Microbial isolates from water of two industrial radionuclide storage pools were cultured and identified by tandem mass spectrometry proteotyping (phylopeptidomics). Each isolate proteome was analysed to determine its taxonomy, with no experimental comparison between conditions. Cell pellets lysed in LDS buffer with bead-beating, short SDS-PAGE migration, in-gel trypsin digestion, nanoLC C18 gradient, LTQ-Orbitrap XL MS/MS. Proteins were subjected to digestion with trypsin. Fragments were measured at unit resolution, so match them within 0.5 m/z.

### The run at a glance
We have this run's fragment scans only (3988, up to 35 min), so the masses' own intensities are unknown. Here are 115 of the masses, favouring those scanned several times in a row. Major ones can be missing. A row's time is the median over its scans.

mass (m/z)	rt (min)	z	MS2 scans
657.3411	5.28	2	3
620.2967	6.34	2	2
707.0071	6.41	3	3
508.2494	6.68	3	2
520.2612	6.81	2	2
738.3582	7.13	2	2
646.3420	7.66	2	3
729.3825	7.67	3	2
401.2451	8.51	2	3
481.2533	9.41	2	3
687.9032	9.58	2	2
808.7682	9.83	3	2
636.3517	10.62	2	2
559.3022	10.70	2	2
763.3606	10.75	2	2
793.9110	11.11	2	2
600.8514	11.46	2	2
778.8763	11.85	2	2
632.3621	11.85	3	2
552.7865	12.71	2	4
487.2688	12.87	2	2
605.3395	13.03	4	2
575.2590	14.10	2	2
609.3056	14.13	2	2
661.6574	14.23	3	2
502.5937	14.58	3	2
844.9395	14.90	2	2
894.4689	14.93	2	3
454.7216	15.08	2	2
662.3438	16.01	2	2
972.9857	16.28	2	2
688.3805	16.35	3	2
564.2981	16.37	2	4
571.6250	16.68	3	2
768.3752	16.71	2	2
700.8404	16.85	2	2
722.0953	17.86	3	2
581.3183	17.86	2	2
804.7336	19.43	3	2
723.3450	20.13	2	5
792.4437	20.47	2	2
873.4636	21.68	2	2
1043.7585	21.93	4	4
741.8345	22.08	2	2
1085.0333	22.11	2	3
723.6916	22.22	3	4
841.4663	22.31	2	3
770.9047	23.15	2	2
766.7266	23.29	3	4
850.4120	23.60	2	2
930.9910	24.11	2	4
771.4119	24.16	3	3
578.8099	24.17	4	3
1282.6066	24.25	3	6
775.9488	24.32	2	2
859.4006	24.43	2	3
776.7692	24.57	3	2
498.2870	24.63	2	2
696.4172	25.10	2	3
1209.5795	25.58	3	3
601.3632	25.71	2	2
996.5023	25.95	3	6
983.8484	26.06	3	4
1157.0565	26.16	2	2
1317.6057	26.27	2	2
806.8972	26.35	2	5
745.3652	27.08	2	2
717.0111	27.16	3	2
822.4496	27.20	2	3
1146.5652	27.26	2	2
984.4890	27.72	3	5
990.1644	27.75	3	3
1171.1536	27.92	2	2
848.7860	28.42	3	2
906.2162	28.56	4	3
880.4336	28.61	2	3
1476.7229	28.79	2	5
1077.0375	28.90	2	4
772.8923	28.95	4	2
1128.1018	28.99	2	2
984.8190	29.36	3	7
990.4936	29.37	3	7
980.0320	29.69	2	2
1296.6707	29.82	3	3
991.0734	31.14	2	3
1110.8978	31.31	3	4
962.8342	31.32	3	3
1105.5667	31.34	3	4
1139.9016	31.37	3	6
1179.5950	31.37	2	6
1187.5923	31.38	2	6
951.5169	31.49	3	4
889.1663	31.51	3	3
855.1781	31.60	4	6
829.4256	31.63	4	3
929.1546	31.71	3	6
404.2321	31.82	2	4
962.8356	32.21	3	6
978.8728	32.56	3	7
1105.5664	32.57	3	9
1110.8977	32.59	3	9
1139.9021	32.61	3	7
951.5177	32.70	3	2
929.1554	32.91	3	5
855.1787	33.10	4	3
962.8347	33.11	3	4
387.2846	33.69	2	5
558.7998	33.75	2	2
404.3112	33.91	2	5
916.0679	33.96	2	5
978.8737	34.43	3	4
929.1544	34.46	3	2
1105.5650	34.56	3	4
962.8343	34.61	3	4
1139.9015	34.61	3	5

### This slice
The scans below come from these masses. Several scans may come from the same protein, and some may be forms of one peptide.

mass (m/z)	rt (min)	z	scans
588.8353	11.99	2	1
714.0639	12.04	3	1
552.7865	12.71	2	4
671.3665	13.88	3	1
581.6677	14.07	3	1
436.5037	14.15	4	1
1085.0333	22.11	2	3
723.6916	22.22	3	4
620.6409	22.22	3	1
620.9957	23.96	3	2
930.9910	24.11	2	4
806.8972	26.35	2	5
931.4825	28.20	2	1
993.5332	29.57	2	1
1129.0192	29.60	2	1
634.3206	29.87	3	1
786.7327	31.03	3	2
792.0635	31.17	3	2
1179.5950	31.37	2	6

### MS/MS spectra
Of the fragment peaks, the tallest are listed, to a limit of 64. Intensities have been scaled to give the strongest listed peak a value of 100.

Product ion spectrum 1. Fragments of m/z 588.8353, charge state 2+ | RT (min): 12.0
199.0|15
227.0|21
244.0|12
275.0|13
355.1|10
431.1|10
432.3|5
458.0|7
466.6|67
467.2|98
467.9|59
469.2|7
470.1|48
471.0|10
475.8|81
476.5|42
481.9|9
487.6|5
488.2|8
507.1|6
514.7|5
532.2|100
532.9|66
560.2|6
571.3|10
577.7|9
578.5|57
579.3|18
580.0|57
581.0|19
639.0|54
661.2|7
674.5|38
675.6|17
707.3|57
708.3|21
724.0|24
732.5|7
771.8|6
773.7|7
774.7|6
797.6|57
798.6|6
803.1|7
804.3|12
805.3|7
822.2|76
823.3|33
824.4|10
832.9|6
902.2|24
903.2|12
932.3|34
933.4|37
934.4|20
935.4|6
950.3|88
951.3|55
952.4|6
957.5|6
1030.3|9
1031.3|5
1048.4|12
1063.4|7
Explained peaks: y2 +KK at 275.0, y4 +GV at 431.1, y6 +EF at 707.3, y7 +D at 822.2, y8 +Q at 950.3, y8^2 at 475.8, y9 +L at 1063.4, y9^2 at 532.2, b2 +IL at 227.0, b3 +Q at 355.1, b4 +D at 470.1, b7 +EFG at 803.1, b8 +V at 902.2, b9 +K at 1030.3, y5-H2O at 560.2, y7-H2O at 804.3, a2 at 199.0, prec-H2O^2 at 580.0, b4 iso1 at 471.0, y6 iso1 at 708.3, y7 iso1 at 823.3, b8 iso1 at 903.2, y8 iso1 at 951.3, b9 iso1 at 1031.3
Peptide: ILQDEFGVKK
Match probability: 99%
From: Isocitrate dehydrogenase [NADP] (icd, A0A1C0XDR9, Ralstonia pickettii)

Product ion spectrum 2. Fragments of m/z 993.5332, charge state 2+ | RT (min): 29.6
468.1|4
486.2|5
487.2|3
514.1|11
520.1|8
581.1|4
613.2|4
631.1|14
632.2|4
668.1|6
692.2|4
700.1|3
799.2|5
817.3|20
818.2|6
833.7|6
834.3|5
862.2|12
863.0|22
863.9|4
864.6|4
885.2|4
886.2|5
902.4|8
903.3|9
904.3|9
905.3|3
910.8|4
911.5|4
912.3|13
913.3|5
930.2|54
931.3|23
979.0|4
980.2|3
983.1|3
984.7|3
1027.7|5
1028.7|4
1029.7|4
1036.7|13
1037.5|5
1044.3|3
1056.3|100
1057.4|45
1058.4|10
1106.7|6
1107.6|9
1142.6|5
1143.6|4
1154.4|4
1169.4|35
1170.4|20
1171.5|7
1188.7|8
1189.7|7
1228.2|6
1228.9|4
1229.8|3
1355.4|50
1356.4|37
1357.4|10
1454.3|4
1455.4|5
Explained peaks: y9 at 1056.3, y10 +L at 1169.4, y11 +W at 1355.4, y14^2 +PDV at 833.7, y15^2 +G at 862.2, b6 at 631.1, b7 +W at 817.3, b8 +L at 930.2, b5-H2O at 514.1, b6-H2O at 613.2, b7-H2O at 799.2, b8-H2O at 912.3, b6 iso1 at 632.2, b7 iso1 at 818.2, b8-H2O iso1 at 913.3, b8 iso1 at 931.3, y9 iso1 at 1057.4, y10 iso1 at 1170.4, y11 iso1 at 1356.4
Peptide: VYGPDVWLPEETLQVLK
Match probability: 90%
From: Isocitrate dehydrogenase [NADP] (icd, A0A1C0XDR9, Ralstonia pickettii)

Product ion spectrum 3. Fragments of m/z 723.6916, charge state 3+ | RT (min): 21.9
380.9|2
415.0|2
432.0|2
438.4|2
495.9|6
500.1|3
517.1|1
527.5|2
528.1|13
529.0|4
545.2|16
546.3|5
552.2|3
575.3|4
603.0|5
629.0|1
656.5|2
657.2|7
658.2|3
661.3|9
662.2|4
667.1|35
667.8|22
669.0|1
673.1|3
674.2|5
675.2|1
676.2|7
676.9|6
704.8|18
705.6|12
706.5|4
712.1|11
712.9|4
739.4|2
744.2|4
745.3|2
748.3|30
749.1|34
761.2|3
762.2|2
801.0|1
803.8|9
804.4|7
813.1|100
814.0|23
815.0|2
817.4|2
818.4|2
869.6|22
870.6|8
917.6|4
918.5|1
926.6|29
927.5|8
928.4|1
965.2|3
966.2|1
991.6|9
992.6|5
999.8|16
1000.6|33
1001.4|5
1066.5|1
Explained peaks: y6 at 575.3, y8^2 +GK at 380.9, y10^2 +DD at 495.9, y11^2 +I at 552.2, y12^2 +T at 603.0, y15^2 +SGF at 748.3, y16^2 +E at 813.1, y17^2 +L at 869.6, y18^2 +N at 926.6, y19^2 +F at 999.8, y19^3 at 667.1, b5 at 545.2, y16-H2O^2 at 803.8, y14^2 or y20^3 at 704.8, b5 iso1 at 546.3
Peptide: GIFNLESGFTIDDGKSAQGGR
Match probability: 99%
From: Outer membrane porin protein (R38712_02872, A0ABM9IP99, Ralstonia pickettii)

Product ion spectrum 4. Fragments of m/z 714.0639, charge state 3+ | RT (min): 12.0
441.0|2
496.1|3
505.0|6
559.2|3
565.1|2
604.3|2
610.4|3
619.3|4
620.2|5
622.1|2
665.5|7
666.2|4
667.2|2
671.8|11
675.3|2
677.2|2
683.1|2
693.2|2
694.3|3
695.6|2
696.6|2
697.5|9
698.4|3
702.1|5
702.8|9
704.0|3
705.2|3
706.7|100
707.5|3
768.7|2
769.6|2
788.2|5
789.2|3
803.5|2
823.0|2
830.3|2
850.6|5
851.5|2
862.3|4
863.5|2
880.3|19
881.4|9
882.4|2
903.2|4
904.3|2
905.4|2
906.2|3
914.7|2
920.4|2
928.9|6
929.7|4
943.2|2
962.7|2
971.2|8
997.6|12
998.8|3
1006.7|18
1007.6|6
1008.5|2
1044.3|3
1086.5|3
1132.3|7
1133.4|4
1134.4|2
Explained peaks: y4 at 496.1, y8 at 880.3, y11^2 +NDK at 619.3, y18^2 at 1006.7, b6 at 675.3, b7 +I at 788.2, b8 +D at 903.2, b10 +ND at 1132.3, b17^2 at 928.9, y8-H2O at 862.3, b18^2 or y18-H2O^2 at 997.6, y8-H2O iso1 at 863.5, y8 iso1 at 881.4, b8 iso1 at 904.3, b10 iso1 at 1133.4
Peptide: KAIQYAIDNDKPSVTIVHK
Match probability: 99%
From: Isocitrate dehydrogenase [NADP] (icd, A0A1C0XDR9, Ralstonia pickettii)

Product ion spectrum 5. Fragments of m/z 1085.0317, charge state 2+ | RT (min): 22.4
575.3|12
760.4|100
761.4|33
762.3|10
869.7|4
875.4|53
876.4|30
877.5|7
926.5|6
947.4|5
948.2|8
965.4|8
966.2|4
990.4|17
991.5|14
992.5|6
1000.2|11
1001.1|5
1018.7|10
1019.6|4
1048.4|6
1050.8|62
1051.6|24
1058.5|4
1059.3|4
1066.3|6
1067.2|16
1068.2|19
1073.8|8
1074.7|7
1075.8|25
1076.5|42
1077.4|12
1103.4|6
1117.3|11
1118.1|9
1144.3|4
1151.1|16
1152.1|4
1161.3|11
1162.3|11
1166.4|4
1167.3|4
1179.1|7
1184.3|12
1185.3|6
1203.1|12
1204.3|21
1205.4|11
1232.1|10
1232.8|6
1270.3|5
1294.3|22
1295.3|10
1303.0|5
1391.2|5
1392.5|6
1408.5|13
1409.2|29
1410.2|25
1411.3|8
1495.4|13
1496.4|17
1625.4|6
Same neutral mass as scan 3, at another charge. The peaks in common include that scan's y6, y18^2 and y19^2.
Explained peaks: y6 at 575.3, y8 +GK at 760.4, y9 +D at 875.4, y10 +D at 990.4, y11 +I at 1103.4, y12 +T at 1204.3, y14 +GF at 1408.5, y15 +S at 1495.4, y18^2 +NLE at 926.5, y19^2 +F at 1000.2, b9 at 965.4, b10 +T at 1066.3, b12 +ID at 1294.3, b9-H2O at 947.4, b9-NH3 at 948.2, b10-H2O at 1048.4, b11-H2O at 1161.3, b11-NH3 at 1162.3, b13-NH3 at 1392.5, prec-H2O^2 at 1075.8, y9 iso1 at 876.4, y10 iso1 at 991.5, y12 iso1 at 1205.4, b12 iso1 at 1295.3
Peptide: GIFNLESGFTIDDGKSAQGGR
Match probability: 99%
From: Outer membrane porin protein (R38712_02872, A0ABM9IP99, Ralstonia pickettii)

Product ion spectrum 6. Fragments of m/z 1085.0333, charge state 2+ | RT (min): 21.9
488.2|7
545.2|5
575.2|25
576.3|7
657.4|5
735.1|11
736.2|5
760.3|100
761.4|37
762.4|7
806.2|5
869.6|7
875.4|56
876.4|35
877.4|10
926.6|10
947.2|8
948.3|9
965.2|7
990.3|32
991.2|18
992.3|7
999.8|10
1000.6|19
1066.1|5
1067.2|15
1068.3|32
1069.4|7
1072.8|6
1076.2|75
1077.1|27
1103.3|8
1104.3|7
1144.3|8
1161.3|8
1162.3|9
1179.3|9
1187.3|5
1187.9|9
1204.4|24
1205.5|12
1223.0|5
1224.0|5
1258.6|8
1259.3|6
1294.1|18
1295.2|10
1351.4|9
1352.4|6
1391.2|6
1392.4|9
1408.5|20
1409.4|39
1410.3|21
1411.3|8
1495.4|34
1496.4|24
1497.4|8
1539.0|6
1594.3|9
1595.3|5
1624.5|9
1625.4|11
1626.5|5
Same neutral mass as scan 3, at another charge and at about the same time. The peaks in common include that scan's b5, y6, y17^2, y18^2 and y19^2.
Explained peaks: y5 at 488.2, y6 +S at 575.2, y8 +GK at 760.3, y9 +D at 875.4, y10 +D at 990.3, y11 +I at 1103.3, y12 +T at 1204.4, y13 +F at 1351.4, y14 +G at 1408.5, y15 +S at 1495.4, y16 +E at 1624.5, y17^2 +L at 869.6, y18^2 +N at 926.6, y19^2 +F at 999.8, b5 at 545.2, b9 at 965.2, b11 +TI at 1179.3, b13 +DD at 1409.4, y12-NH3 at 1187.3, b6-NH3 at 657.4, b9-H2O at 947.2, b9-NH3 at 948.3, b11-H2O at 1161.3, b13-NH3 at 1392.4, prec-H2O^2 at 1076.2, y6 iso1 at 576.3, y8 iso1 at 761.4, y9 iso1 at 876.4, y10 iso1 at 991.2, y11 iso1 at 1104.3, y12 iso1 at 1205.5, y13 iso1 at 1352.4, b13 iso1 at 1410.3, y15 iso1 at 1496.4, y16 iso1 at 1625.4
Peptide: GIFNLESGFTIDDGKSAQGGR
Match probability: 99%
From: Outer membrane porin protein (R38712_02872, A0ABM9IP99, Ralstonia pickettii)

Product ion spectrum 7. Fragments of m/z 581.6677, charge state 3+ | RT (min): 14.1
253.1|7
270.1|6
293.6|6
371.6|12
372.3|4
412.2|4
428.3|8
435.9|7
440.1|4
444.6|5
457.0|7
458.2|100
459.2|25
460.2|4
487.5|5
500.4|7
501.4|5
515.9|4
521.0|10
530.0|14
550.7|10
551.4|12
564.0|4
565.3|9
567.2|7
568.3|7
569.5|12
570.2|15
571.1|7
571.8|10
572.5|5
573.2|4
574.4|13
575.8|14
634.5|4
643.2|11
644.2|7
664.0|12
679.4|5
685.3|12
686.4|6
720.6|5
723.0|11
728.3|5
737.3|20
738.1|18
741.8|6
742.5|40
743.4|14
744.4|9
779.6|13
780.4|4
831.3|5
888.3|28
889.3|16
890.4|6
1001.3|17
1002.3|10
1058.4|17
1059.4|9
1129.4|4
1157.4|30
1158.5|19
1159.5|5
Explained peaks: y4 at 458.2, y5^2 +K at 293.6, y6 +V at 685.3, y7 +G at 742.5, y7^2 at 371.6, y8^2 +I at 428.3, y9^2 +G at 457.0, y10^2 +S at 500.4, y11^2 +T at 550.7, y13^2 +PE at 664.0, y14^2 +F at 737.3, b2 +IR at 270.1, b7 at 831.3, b8 +G at 888.3, b8^2 at 444.6, b9 +I at 1001.3, b10 +G at 1058.4, b10^2 at 530.0, b11 +V at 1157.4, y4-H2O at 440.1, b2-NH3 at 253.1, b11-H2O^2 at 570.2, b5 or b12^2 at 643.2, prec-H2O^3 at 575.8, y4 iso1 at 459.2, y6 iso1 at 686.4, y7 iso1 at 743.4, b8 iso1 at 889.3, b9 iso1 at 1002.3, b10 iso1 at 1059.4, b11 iso1 at 1158.5
Peptide: IRFPETSGIGVKPVSR
Match probability: 99%
From: Isocitrate dehydrogenase [NADP] (icd, A0A1C0XDR9, Ralstonia pickettii)

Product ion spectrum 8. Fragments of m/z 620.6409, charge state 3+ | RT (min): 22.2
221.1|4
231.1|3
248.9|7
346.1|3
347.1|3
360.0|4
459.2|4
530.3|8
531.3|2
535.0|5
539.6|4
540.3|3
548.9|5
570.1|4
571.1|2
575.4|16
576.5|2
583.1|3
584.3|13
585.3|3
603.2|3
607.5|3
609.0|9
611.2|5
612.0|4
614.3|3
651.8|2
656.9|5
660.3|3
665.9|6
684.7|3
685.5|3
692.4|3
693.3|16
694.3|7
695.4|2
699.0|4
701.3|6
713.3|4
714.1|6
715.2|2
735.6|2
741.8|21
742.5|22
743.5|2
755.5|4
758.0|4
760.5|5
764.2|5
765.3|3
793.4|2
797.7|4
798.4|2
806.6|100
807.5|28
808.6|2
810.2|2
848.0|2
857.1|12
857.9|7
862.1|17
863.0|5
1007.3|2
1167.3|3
Explained peaks: y3 +AQK at 346.1, y4 +L at 459.2, y5 +A at 530.3, y6 +Y at 693.3, y7 +A at 764.2, y11^2 at 684.7, y12^2 +G at 713.3, y13^2 +G at 741.8, y14^2 +E at 806.6, b2 +FT at 248.9, b10 at 1167.3, b10^2 at 584.3, b11^2 +Y at 665.9, b12^2 +A at 701.3, b13^2 +L at 758.0, b2-H2O at 231.1, b10-H2O^2 at 575.4, y15^2 or b15^2 at 857.1, y5 iso1 at 531.3, y6 iso1 at 694.3
Peptide: FTEGGFRDWAYALAQK
Match probability: 99%
From: Isocitrate dehydrogenase [NADP] (icd, A0A1C0XDR9, Ralstonia pickettii)

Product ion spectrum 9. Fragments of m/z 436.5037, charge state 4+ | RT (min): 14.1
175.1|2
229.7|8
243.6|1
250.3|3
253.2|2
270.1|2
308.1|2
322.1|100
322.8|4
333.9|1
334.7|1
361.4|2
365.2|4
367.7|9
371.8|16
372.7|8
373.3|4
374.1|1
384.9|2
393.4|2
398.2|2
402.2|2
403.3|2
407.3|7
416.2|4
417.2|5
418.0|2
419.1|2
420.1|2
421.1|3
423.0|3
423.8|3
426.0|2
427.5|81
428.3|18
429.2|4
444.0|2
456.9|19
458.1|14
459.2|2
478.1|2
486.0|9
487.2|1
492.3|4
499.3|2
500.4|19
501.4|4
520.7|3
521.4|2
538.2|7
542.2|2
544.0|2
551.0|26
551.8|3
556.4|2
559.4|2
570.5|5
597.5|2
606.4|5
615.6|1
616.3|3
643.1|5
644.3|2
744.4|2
Same neutral mass as scan 7, in a different charge state and at about the same time. The peaks in common include that scan's b2, y7^2, y8^2, y9^2, y10^2 and y11^2.
Explained peaks: y1 +R at 175.1, y4^2 +PVS at 229.7, y7^2 +GVK at 371.8, y8^2 +I at 428.3, y9^2 +G at 456.9, y10^2 +S at 500.4, y11^2 +T at 551.0, y11^3 at 367.7, b2 +IR at 270.1, b3 +F at 417.2, b5^2 +PE at 322.1, y14-H2O^3 or a4 at 486.0
Peptide: IRFPETSGIGVKPVSR
Match probability: 99%
From: Isocitrate dehydrogenase [NADP] (icd, A0A1C0XDR9, Ralstonia pickettii)

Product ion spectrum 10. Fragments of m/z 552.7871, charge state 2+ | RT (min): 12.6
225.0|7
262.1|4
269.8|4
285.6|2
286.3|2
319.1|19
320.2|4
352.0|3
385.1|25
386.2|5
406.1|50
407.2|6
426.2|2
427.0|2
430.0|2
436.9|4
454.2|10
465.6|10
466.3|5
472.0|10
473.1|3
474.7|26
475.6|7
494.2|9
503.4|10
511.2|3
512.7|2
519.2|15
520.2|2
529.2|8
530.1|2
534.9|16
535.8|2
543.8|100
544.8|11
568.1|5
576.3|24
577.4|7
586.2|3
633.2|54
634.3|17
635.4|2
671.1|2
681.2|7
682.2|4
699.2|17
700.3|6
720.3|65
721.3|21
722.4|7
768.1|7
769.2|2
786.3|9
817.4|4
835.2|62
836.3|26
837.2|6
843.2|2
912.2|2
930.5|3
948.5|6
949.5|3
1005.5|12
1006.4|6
Explained peaks: y2 +SR at 262.1, y3 +G at 319.1, y4 +S at 406.1, y5 +L at 519.2, y6 +G at 576.3, y7 +G at 633.2, y8 +S at 720.3, y9 +D at 835.2, y10 +L at 948.5, y10^2 at 474.7, y11 +G at 1005.5, y11^2 at 503.4, b4 at 385.1, b6 +SG at 529.2, b7 +G at 586.2, b8 +L at 699.2, b9 +S at 786.3, y11-H2O^2 at 494.2, b5-H2O at 454.2, b6-H2O at 511.2, b8-H2O at 681.2, prec-H2O^2 at 543.8, b4 iso1 at 386.2, y4 iso1 at 407.2, y5 iso1 at 520.2, b6 iso1 at 530.1, y6 iso1 at 577.4, y7 iso1 at 634.3, b8-H2O iso1 at 682.2, b8 iso1 at 700.3, y8 iso1 at 721.3, y9 iso1 at 836.3, y10 iso1 at 949.5, y11 iso1 at 1006.4
Peptide: VGLDSGGLSGSR
Match probability: 99%
From: Outer membrane porin protein (R38712_02872, A0ABM9IP99, Ralstonia pickettii)

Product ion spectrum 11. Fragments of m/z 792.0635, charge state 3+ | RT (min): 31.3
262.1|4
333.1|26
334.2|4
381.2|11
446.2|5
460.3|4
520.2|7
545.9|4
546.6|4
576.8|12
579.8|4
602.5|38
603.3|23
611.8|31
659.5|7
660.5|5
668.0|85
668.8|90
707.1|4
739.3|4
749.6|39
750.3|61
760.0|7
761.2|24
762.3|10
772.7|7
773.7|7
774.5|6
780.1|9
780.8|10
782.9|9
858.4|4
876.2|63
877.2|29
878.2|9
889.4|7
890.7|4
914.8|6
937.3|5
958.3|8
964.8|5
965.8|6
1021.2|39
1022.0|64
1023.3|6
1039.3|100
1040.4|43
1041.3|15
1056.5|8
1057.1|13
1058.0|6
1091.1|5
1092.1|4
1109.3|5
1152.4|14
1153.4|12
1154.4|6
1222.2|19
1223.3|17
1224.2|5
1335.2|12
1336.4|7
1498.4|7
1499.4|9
Explained peaks: y2 +SR at 262.1, y3 +A at 333.1, y4 +I at 446.2, y7 +PM[Oxidation]A at 761.2, y7^2 at 381.2, y8 +D at 876.2, y9 +Y at 1039.3, y9^2 at 520.2, y10 +I at 1152.4, y10^2 at 576.8, y13 +FSL at 1499.4, y13^2 at 750.3, y15^2 +YD at 889.4, b9 at 1109.3, b10 +L at 1222.2, b10^2 at 611.8, b11^2 +I at 668.8, b12 +Y at 1498.4, b12^2 at 749.6, b16^2 at 964.8, b17^2 +I at 1022.0, b18^2 +A at 1057.1, b10-H2O^2 at 602.5, y7 iso1 at 762.3, y8 iso1 at 877.2, y9 iso1 at 1040.4, y10 iso1 at 1153.4, b10 iso1 at 1223.3
Peptide: QQNLLYDFSLIYDPM[Oxidation]AIASR
Match probability: 99%
From: Outer membrane porin protein (R38712_02872, A0ABM9IP99, Ralstonia pickettii)

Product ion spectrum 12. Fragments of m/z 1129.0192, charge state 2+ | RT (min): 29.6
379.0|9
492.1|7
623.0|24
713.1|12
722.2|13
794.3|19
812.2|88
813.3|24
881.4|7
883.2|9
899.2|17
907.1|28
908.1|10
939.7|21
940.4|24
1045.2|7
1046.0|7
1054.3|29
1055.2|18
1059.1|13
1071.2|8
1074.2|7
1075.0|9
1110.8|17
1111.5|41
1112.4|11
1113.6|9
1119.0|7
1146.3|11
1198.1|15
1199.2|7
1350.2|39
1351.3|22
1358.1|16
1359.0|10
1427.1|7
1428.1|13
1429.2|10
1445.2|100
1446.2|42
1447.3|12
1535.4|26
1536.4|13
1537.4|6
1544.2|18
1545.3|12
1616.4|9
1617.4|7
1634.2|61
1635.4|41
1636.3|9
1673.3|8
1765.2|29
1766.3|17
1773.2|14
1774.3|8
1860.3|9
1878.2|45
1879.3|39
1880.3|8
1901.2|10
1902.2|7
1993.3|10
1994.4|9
Explained peaks: y3 +DNM at 379.0, y4 +I at 492.1, y5 +M at 623.0, y6 +V at 722.2, y8 +GQ at 907.1, y9 +F at 1054.3, y10 +G at 1111.5, y11 +S at 1198.1, y13 +SC[Carbamidomethyl] at 1445.2, b7 at 713.1, b8 +V at 812.2, b9 +S at 899.2, b10 +C[Carbamidomethyl] at 1059.1, b11 +S at 1146.3, b13 +GF at 1350.2, b15 +GQ at 1535.4, b8-H2O at 794.3, b9-H2O at 881.4, b8 iso1 at 813.3, y8 iso1 at 908.1, y9 iso1 at 1055.2, y10 iso1 at 1112.4, y11 iso1 at 1199.2, b13 iso1 at 1351.3, y13 iso1 at 1446.2, b15 iso1 at 1536.4
Peptide: LLEGATQVSC[Carbamidomethyl]SGFGQVMIDNM
Match probability: 99%
From: Isocitrate dehydrogenase [NADP] (icd, A0A1C0XDR9, Ralstonia pickettii)

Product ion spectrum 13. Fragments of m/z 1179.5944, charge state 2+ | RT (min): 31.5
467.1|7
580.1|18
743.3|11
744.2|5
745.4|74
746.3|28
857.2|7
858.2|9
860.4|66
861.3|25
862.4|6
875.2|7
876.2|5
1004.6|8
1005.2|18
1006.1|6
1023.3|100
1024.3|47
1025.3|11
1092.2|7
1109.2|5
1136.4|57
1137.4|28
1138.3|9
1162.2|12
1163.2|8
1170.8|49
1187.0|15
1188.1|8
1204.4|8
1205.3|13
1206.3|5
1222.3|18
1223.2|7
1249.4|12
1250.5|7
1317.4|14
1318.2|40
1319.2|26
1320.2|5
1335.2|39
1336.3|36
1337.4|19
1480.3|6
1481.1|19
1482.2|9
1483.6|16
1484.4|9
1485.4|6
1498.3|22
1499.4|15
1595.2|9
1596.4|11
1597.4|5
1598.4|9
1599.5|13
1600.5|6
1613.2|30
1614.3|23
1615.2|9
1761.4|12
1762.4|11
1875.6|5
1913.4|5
Relative to scan 11, this peptide measures about 15.99 Da lighter. Shared peaks include that scan's b9 and b10. Shifted by that mass: scan 11's y7 to 745.4, y8 to 860.4, y9 to 1023.3, y10 to 1136.4, y13 to 1483.6.
Explained peaks: y7 at 745.4, y8 +D at 860.4, y9 +Y at 1023.3, y10 +I at 1136.4, y11 +L at 1249.4, y13 +FS at 1483.6, y14 +D at 1598.4, y15 +Y at 1761.4, b7 at 875.2, b9 +FS at 1109.2, b10 +L at 1222.3, b11 +I at 1335.2, b4-NH3 at 467.1, b5-NH3 at 580.1, b6-NH3 at 743.3, b7-H2O at 857.2, b7-NH3 at 858.2, b9-NH3 at 1092.2, b10-H2O at 1204.4, b10-NH3 at 1205.3, b11-H2O at 1317.4, b8-NH3 or y9-H2O at 1005.2, prec-H2O^2 at 1170.8, b6-NH3 iso1 at 744.2, y7 iso1 at 746.3, y8 iso1 at 861.3, b7 iso1 at 876.2, y9 iso1 at 1024.3, y10 iso1 at 1137.4, b10-NH3 iso1 at 1206.3, b10 iso1 at 1223.2, y11 iso1 at 1250.5, y13 iso1 at 1484.4, y15 iso1 at 1762.4
Peptide: QQNLLYDFSLIYDPMAIASR
Match probability: 99%
From: Outer membrane porin protein (R38712_02872, A0ABM9IP99, Ralstonia pickettii)

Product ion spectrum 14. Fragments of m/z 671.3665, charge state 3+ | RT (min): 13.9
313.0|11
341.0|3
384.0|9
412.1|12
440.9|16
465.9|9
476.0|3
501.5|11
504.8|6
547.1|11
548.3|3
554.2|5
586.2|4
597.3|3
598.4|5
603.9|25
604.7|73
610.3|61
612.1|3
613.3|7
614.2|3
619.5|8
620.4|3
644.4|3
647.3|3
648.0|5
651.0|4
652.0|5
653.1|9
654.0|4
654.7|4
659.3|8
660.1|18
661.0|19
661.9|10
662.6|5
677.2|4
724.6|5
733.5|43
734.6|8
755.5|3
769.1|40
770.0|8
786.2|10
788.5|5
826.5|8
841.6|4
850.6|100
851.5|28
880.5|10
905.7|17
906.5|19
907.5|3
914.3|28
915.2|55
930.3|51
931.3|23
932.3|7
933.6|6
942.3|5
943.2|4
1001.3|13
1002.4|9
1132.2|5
Relative to scan 4, the neutral mass is about 128.09 Da lighter. Recurring here: that scan's y8. Shifted by that mass: scan 4's b6 to 547.1 (b5 here), b7 to 660.1 (b6 here).
Explained peaks: y5 at 597.3, y8 +PSV at 880.5, y8^2 at 440.9, y9^2 +K at 504.8, y13^2 at 733.5, y14^2 +A at 769.1, y15^2 +Y at 850.6, y16^2 +Q at 914.3, b3 +AIQ at 313.0, b4 +Y at 476.0, b5 +A at 547.1, b6 +I at 660.1, y16^3 or y11-H2O^2 at 610.3, b5 iso1 at 548.3
Peptide: AIQYAIDNDKPSVTIVHK
Match probability: 99%
From: Isocitrate dehydrogenase [NADP] (icd, A0A1C0XDR9, Ralstonia pickettii)

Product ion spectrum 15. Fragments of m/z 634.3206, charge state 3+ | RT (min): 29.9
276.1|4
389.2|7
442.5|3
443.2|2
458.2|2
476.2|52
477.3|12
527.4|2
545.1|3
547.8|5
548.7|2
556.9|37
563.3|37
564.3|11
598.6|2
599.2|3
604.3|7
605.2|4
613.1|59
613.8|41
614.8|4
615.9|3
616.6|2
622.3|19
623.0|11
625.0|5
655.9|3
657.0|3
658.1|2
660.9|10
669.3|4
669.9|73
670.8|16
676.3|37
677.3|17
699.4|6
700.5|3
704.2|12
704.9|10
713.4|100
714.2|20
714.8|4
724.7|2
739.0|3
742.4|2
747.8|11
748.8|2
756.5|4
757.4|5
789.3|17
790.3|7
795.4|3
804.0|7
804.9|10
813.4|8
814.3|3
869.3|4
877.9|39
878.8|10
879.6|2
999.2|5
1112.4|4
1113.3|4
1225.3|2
Explained peaks: y2 +EK at 276.1, y3 +I at 389.2, y4 +S at 476.2, y5 +S at 563.3, y6 +I at 676.3, y7 +I at 789.3, b6 at 742.4, b9 +AAD at 999.2, b10 +L at 1112.4, b10^2 at 556.9, b11 +I at 1225.3, b12^2 +I at 669.9, b13^2 +S at 713.4, b16^2 +SIE at 877.9, y4-H2O at 458.2, b12-H2O^2 at 660.9, b13-H2O^2 at 704.2, b14-H2O^2 at 747.8, b5 or b11^2 at 613.1, b7 or b15^2 at 813.4, y4 iso1 at 477.3, y5 iso1 at 564.3, y6 iso1 at 677.3, y7 iso1 at 790.3, b10 iso1 at 1113.3
Peptide: HMGWTEAADLIISSIEK
Match probability: 99%
From: Isocitrate dehydrogenase [NADP] (icd, A0A1C0XDR9, Ralstonia pickettii)

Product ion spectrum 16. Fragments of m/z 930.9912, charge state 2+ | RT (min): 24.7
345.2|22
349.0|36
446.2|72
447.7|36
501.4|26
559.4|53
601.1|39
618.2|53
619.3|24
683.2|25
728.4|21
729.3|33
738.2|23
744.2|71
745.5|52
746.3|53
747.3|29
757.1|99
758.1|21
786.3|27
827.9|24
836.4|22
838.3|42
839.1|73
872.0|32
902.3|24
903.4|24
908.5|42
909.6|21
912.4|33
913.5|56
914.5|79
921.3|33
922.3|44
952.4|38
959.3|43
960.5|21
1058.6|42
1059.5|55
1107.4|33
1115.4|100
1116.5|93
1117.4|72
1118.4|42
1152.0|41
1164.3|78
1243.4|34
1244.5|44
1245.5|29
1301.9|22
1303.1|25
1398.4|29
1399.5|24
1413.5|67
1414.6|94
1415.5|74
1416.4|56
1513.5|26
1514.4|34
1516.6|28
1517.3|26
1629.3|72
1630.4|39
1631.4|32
Explained peaks: y3 +LGR at 345.2, y4 +T at 446.2, y5 +L at 559.4, y7 +GQ at 744.2, y9 +QW at 1058.6, y10 +G at 1115.4, y11 +Q at 1243.4, y13 +GL at 1413.5, y14^2 +V at 757.1, y15^2 +Y at 838.3, b3 +NAY at 349.0, b6 +VGL at 618.2, b7 +Q at 746.3, b14 at 1516.6, b6-NH3 at 601.1, b7-H2O at 728.4, b8-NH3 at 786.3, b13-NH3 at 1398.4, b6 iso1 at 619.3, b7 iso1 at 747.3, b13-NH3 iso1 at 1399.5
Peptide: NAYVGLQGQWGQLTLGR
Match probability: 99%
From: Outer membrane porin protein (R38712_02872, A0ABM9IP99, Ralstonia pickettii)

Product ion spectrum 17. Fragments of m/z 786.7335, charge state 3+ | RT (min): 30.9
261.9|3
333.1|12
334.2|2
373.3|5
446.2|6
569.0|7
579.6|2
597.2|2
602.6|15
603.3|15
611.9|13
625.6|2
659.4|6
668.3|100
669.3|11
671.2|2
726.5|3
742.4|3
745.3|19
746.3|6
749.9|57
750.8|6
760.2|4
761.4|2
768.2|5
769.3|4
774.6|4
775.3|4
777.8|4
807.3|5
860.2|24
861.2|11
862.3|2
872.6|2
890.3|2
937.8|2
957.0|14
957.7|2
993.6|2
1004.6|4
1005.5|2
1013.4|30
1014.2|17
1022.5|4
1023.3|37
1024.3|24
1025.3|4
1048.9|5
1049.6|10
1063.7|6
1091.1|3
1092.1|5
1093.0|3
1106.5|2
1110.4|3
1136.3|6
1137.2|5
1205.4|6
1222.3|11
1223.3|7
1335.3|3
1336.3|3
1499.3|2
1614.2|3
The same neutral mass as scan 13, in a different charge state. Recurring here: scan 13's b10, y7, y8 and y9.
Explained peaks: y2 +SR at 261.9, y3 +A at 333.1, y4 +I at 446.2, y7 +PMA at 745.3, y7^2 at 373.3, y8 +D at 860.2, y9 +Y at 1023.3, y16^2 at 937.8, b5 at 597.2, b6 +Y at 760.2, b8 +DF at 1022.5, b10 +SL at 1222.3, b10^2 at 611.9, b11^2 +I at 668.3, b12^2 +Y at 749.9, b13^2 +D at 807.3, b16^2 +PMA at 957.0, b17^2 +I at 1013.4, b18^2 +A at 1048.9, y19-H2O^2 at 1106.5, b10-H2O^2 at 602.6, y7 iso1 at 746.3, b6 iso1 at 761.4, y8 iso1 at 861.2, y9 iso1 at 1024.3, b10 iso1 at 1223.3
Peptide: QQNLLYDFSLIYDPMAIASR
Match probability: 99%
From: Outer membrane porin protein (R38712_02872, A0ABM9IP99, Ralstonia pickettii)

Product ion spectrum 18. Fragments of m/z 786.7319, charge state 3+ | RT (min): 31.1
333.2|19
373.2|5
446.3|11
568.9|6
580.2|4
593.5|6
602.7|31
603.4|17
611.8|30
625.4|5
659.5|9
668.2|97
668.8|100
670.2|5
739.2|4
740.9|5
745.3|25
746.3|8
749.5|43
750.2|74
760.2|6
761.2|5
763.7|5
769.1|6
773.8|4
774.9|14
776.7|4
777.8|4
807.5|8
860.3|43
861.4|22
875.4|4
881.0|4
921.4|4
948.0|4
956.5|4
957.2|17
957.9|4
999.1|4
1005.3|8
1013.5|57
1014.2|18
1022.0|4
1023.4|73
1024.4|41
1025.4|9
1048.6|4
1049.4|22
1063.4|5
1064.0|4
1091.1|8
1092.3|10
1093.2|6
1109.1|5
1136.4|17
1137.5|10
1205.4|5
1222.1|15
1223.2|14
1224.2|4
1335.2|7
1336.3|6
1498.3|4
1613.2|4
Same neutral mass as scan 13, in a different charge state and at about the same time. The peaks in common include scan 13's b7, y7, y8, y9 and y10.
Explained peaks: y3 +ASR at 333.2, y4 +I at 446.3, y7 +PMA at 745.3, y7^2 at 373.2, y8 +D at 860.3, y9 +Y at 1023.4, y10 +I at 1136.4, y10^2 at 568.9, y11^2 +L at 625.4, y12^2 +S at 668.8, b6 at 760.2, b7 +D at 875.4, b10^2 +FSL at 611.8, b11^2 +I at 668.2, b12^2 +Y at 750.2, b13^2 +D at 807.5, b15^2 +PM at 921.4, b16^2 +A at 957.2, b17^2 +I at 1013.5, b18^2 +A at 1049.4, b5-NH3 at 580.2, b10-H2O^2 at 602.7, b12-H2O^2 at 740.9, b16-H2O^2 at 948.0, b9-NH3 or b19^2 at 1092.3, y7 iso1 at 746.3, y8 iso1 at 861.4, y9 iso1 at 1024.4, y10 iso1 at 1137.5
Peptide: QQNLLYDFSLIYDPMAIASR
Match probability: 99%
From: Outer membrane porin protein (R38712_02872, A0ABM9IP99, Ralstonia pickettii)

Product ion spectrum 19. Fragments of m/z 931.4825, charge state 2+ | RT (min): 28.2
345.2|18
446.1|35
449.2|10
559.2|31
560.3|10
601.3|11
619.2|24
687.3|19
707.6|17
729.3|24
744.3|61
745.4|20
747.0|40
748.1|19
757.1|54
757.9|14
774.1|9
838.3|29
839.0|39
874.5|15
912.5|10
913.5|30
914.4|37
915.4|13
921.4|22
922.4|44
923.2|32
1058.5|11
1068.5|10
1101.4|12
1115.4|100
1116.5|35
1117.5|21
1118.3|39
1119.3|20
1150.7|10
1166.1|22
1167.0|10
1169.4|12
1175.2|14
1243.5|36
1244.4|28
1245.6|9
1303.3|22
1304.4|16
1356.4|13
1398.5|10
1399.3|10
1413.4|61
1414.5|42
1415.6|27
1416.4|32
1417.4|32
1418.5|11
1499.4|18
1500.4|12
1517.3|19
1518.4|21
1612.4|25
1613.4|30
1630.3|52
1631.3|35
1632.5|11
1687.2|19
Compared with scan 16, this peptide measures about 0.98 Da heavier. The peaks in common include that scan's y5, y7, y9, y10, y11, y13, y14^2 and y15^2.
Explained peaks: y3 +LGR at 345.2, y4 +T at 446.1, y5 +L at 559.2, y6 +Q at 687.3, y7 +G at 744.3, y9 +QW at 1058.5, y10 +G at 1115.4, y11 +Q at 1243.5, y12 +L at 1356.4, y13 +G at 1413.4, y13^2 at 707.6, y14^2 +V at 757.1, y15^2 +Y at 838.3, b4 at 449.2, b6 +GL at 619.2, b7 +Q at 747.0, b10 +GQW at 1118.3, b11 +G at 1175.2, b12 +Q at 1303.3, b13 +L at 1416.4, b14 +T at 1517.3, b7-H2O at 729.3, b10-NH3 at 1101.4, b13-H2O at 1398.5, b14-H2O at 1499.4, prec-H2O^2 at 922.4, y5 iso1 at 560.3, y7 iso1 at 745.4, b7 iso1 at 748.1, y10 iso1 at 1116.5, b10 iso1 at 1119.3, y11 iso1 at 1244.4, b12 iso1 at 1304.4, y13 iso1 at 1414.5, b13 iso1 at 1417.4, b14-H2O iso1 at 1500.4, b14 iso1 at 1518.4
Peptide: N[Deamidated]AYVGLQGQWGQLTLGR
Match probability: 90%
From: Outer membrane porin protein (R38712_02872, A0ABM9IP99, Ralstonia pickettii)

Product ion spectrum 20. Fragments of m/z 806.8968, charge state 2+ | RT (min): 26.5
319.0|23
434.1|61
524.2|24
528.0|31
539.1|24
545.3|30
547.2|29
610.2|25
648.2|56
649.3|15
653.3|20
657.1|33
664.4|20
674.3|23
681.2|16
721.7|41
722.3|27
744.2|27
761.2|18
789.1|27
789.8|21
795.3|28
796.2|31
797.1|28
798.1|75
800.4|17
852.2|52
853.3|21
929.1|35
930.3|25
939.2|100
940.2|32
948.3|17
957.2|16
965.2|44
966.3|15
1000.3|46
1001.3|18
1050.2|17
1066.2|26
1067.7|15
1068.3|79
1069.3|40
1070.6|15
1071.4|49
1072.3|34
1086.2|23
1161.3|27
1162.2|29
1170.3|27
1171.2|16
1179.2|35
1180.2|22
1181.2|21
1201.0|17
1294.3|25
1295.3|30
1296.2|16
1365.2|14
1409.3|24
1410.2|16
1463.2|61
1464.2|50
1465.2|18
Relative to scan 5, this peptide measures about 556.27 Da lighter. Shared peaks include that scan's b9 and b10. Moved by the same mass: that scan's y9 to 319.0 (y3 here), y10 to 434.1 (y4 here), y11 to 547.2 (y5 here), y12 to 648.2 (y6 here), y14 to 852.2 (y8 here).
Explained peaks: y3 +DGK at 319.0, y4 +D at 434.1, y5 +I at 547.2, y6 +T at 648.2, y7 +F at 795.3, y8 +G at 852.2, y9 +S at 939.2, y10 +E at 1068.3, y12 +NL at 1295.3, y13^2 +F at 721.7, b5 at 545.3, b6 +E at 674.3, b7 +S at 761.2, b9 +GF at 965.2, b10 +T at 1066.2, y10-H2O at 1050.2, b5-NH3 at 528.0, b6-NH3 at 657.1, b7-NH3 at 744.2, b8-H2O at 800.4, b9-NH3 at 948.3, prec-H2O^2 at 798.1, y6 iso1 at 649.3, y8 iso1 at 853.3, y9 iso1 at 940.2, b9 iso1 at 966.3, y10 iso1 at 1069.3, y12 iso1 at 1296.2
Peptide: GIFNLESGFTIDDGK
Match probability: 99%
From: Outer membrane porin protein (R38712_02872, A0ABM9IP99, Ralstonia pickettii)

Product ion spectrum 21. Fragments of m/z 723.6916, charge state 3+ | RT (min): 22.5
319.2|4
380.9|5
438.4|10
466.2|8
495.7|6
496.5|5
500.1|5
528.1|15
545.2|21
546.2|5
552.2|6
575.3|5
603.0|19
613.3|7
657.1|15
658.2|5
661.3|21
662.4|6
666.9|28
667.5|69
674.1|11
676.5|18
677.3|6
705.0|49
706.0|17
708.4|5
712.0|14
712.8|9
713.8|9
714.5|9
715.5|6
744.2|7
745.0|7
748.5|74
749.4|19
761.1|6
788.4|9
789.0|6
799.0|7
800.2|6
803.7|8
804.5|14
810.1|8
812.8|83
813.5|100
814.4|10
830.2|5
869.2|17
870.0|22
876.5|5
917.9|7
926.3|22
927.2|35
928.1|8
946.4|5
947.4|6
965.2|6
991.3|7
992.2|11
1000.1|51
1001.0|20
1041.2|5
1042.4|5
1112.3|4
Same precursor as scan 3. Recurring here: scan 3's b5, y6, y10^2, y12^2, y15^2, y16^2, y18^2 and y19^2.
Explained peaks: y6 at 575.3, y9^2 +DGK at 438.4, y10^2 +D at 495.7, y12^2 +TI at 603.0, y13^2 +F at 676.5, y15^2 +SG at 748.5, y16^2 +E at 812.8, y18^2 +NL at 926.3, y19^2 +F at 1000.1, b5 at 545.2, b9-H2O at 947.4, y14^2 or y20^3 at 705.0, b5 iso1 at 546.2
Peptide: GIFNLESGFTIDDGKSAQGGR
Match probability: 99%
From: Outer membrane porin protein (R38712_02872, A0ABM9IP99, Ralstonia pickettii)

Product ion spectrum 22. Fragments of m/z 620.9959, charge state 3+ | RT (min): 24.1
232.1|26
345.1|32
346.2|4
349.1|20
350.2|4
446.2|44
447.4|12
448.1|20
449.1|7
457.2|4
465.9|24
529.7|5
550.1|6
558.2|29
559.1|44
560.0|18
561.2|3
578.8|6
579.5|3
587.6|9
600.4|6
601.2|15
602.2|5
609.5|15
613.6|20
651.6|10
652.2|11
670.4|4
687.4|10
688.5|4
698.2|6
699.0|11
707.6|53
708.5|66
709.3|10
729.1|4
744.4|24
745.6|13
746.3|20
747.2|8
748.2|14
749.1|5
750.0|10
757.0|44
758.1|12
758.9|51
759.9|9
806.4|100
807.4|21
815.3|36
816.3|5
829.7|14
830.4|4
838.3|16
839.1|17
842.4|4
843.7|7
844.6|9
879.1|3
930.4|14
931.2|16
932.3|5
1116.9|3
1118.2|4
Same neutral mass as scan 16, in a different charge state. Recurring here: scan 16's b3, b7, y3, y4, y7, y14^2 and y15^2.
Explained peaks: y2 +GR at 232.1, y3 +L at 345.1, y4 +T at 446.2, y6 +QL at 687.4, y7 +G at 744.4, y8 +W at 930.4, y8^2 at 465.9, y9^2 +Q at 529.7, y10^2 +G at 558.2, y13^2 +GLQ at 707.6, y14^2 +V at 757.0, y15^2 +Y at 838.3, b3 +NAY at 349.1, b4 +V at 448.1, b7 +GLQ at 746.3, b11^2 at 587.6, b12^2 +Q at 652.2, b13^2 +L at 708.5, b14^2 +T at 758.9, b15^2 +L at 815.3, b6-NH3 at 601.2, b11-H2O^2 at 578.8, b14-H2O^2 at 750.0, b15-H2O^2 at 806.4, b10^2 or y5 at 559.1, b3 iso1 at 350.2, y4 iso1 at 447.4, b4 iso1 at 449.1, b6-NH3 iso1 at 602.2, y6 iso1 at 688.5, b7 iso1 at 747.2
Peptide: NAYVGLQGQWGQLTLGR
Match probability: 99%
From: Outer membrane porin protein (R38712_02872, A0ABM9IP99, Ralstonia pickettii)

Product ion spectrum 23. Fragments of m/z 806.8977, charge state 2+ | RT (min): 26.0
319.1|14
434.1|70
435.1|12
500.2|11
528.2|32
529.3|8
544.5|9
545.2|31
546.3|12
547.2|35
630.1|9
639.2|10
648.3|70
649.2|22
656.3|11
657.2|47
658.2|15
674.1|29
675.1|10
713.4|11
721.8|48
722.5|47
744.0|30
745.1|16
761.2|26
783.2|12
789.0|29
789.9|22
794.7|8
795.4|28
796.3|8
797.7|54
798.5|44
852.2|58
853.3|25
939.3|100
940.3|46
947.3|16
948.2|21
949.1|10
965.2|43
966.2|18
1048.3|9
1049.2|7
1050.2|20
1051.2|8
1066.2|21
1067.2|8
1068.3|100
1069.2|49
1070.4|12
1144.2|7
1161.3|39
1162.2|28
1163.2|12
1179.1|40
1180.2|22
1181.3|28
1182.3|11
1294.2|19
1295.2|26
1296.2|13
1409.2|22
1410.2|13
The same precursor as scan 20. Recurring here: that scan's y3, y4, y5, y7, y8, y9, y10 and y13^2.
Explained peaks: y3 +DGK at 319.1, y4 +D at 434.1, y5 +I at 547.2, y7 +FT at 795.4, y8 +G at 852.2, y9 +S at 939.3, y10 +E at 1068.3, y11 +L at 1181.3, y13^2 +FN at 721.8, b5 at 545.2, b6 +E at 674.1, b7 +S at 761.2, b9 +GF at 965.2, b10 +T at 1066.2, b12 +ID at 1294.2, y6-H2O at 630.1, y10-H2O at 1050.2, b5-NH3 at 528.2, b6-H2O at 656.3, b6-NH3 at 657.2, b9-H2O at 947.3, b9-NH3 at 948.2, b10-H2O at 1048.3, y6 or y12^2 at 648.3, prec-H2O^2 at 797.7, y4 iso1 at 435.1, b5-NH3 iso1 at 529.3, b5 iso1 at 546.3, b6-NH3 iso1 at 658.2, b6 iso1 at 675.1, y7 iso1 at 796.3, y8 iso1 at 853.3, y9 iso1 at 940.3, b9-NH3 iso1 at 949.1, b9 iso1 at 966.2, b10 iso1 at 1067.2, y10 iso1 at 1069.2, y11 iso1 at 1182.3
Peptide: GIFNLESGFTIDDGK
Match probability: 99%
From: Outer membrane porin protein (R38712_02872, A0ABM9IP99, Ralstonia pickettii)

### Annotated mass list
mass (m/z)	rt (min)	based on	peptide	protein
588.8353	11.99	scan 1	ILQDEFGVKK	icd
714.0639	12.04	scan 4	KAIQYAIDNDKPSVTIVHK	icd
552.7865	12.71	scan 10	VGLDSGGLSGSR	Outer membrane porin protein (A0ABM9IP99)
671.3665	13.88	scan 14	AIQYAIDNDKPSVTIVHK	icd
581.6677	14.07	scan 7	IRFPETSGIGVKPVSR	icd
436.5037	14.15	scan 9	IRFPETSGIGVKPVSR	icd
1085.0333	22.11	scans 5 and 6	GIFNLESGFTIDDGKSAQGGR	Outer membrane porin protein (A0ABM9IP99)
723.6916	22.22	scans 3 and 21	GIFNLESGFTIDDGKSAQGGR	Outer membrane porin protein (A0ABM9IP99)
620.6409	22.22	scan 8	FTEGGFRDWAYALAQK	icd
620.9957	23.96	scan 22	NAYVGLQGQWGQLTLGR	Outer membrane porin protein (A0ABM9IP99)
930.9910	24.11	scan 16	NAYVGLQGQWGQLTLGR	Outer membrane porin protein (A0ABM9IP99)
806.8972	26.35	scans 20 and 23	GIFNLESGFTIDDGK	Outer membrane porin protein (A0ABM9IP99)
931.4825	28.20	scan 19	N[Deamidated]AYVGLQGQWGQLTLGR	Outer membrane porin protein (A0ABM9IP99)
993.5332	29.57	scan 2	VYGPDVWLPEETLQVLK	icd
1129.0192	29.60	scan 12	LLEGATQVSC[Carbamidomethyl]SGFGQVMIDNM	icd
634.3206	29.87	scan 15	HMGWTEAADLIISSIEK	icd
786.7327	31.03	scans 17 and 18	QQNLLYDFSLIYDPMAIASR	Outer membrane porin protein (A0ABM9IP99)
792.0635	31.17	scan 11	QQNLLYDFSLIYDPM[Oxidation]AIASR	Outer membrane porin protein (A0ABM9IP99)
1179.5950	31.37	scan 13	QQNLLYDFSLIYDPMAIASR	Outer membrane porin protein (A0ABM9IP99)

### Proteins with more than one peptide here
- Scans 1, 2, 4, 7, 8, 9, 12, 14 and 15: 8 peptides of Isocitrate dehydrogenase [NADP] (icd, A0A1C0XDR9, Ralstonia pickettii). These scans cover residues 77-93, 178-203, 212-230, 236-251, 366-382 and 396-416 of its 416 residues.
- Scans 3, 5, 6, 10, 11, 13, 16, 17, 18, 19, 20, 21, 22 and 23: 5 peptides of Outer membrane porin protein (R38712_02872, A0ABM9IP99, Ralstonia pickettii). These scans cover residues 51-62, 77-97 and 102-138 of its 374 residues.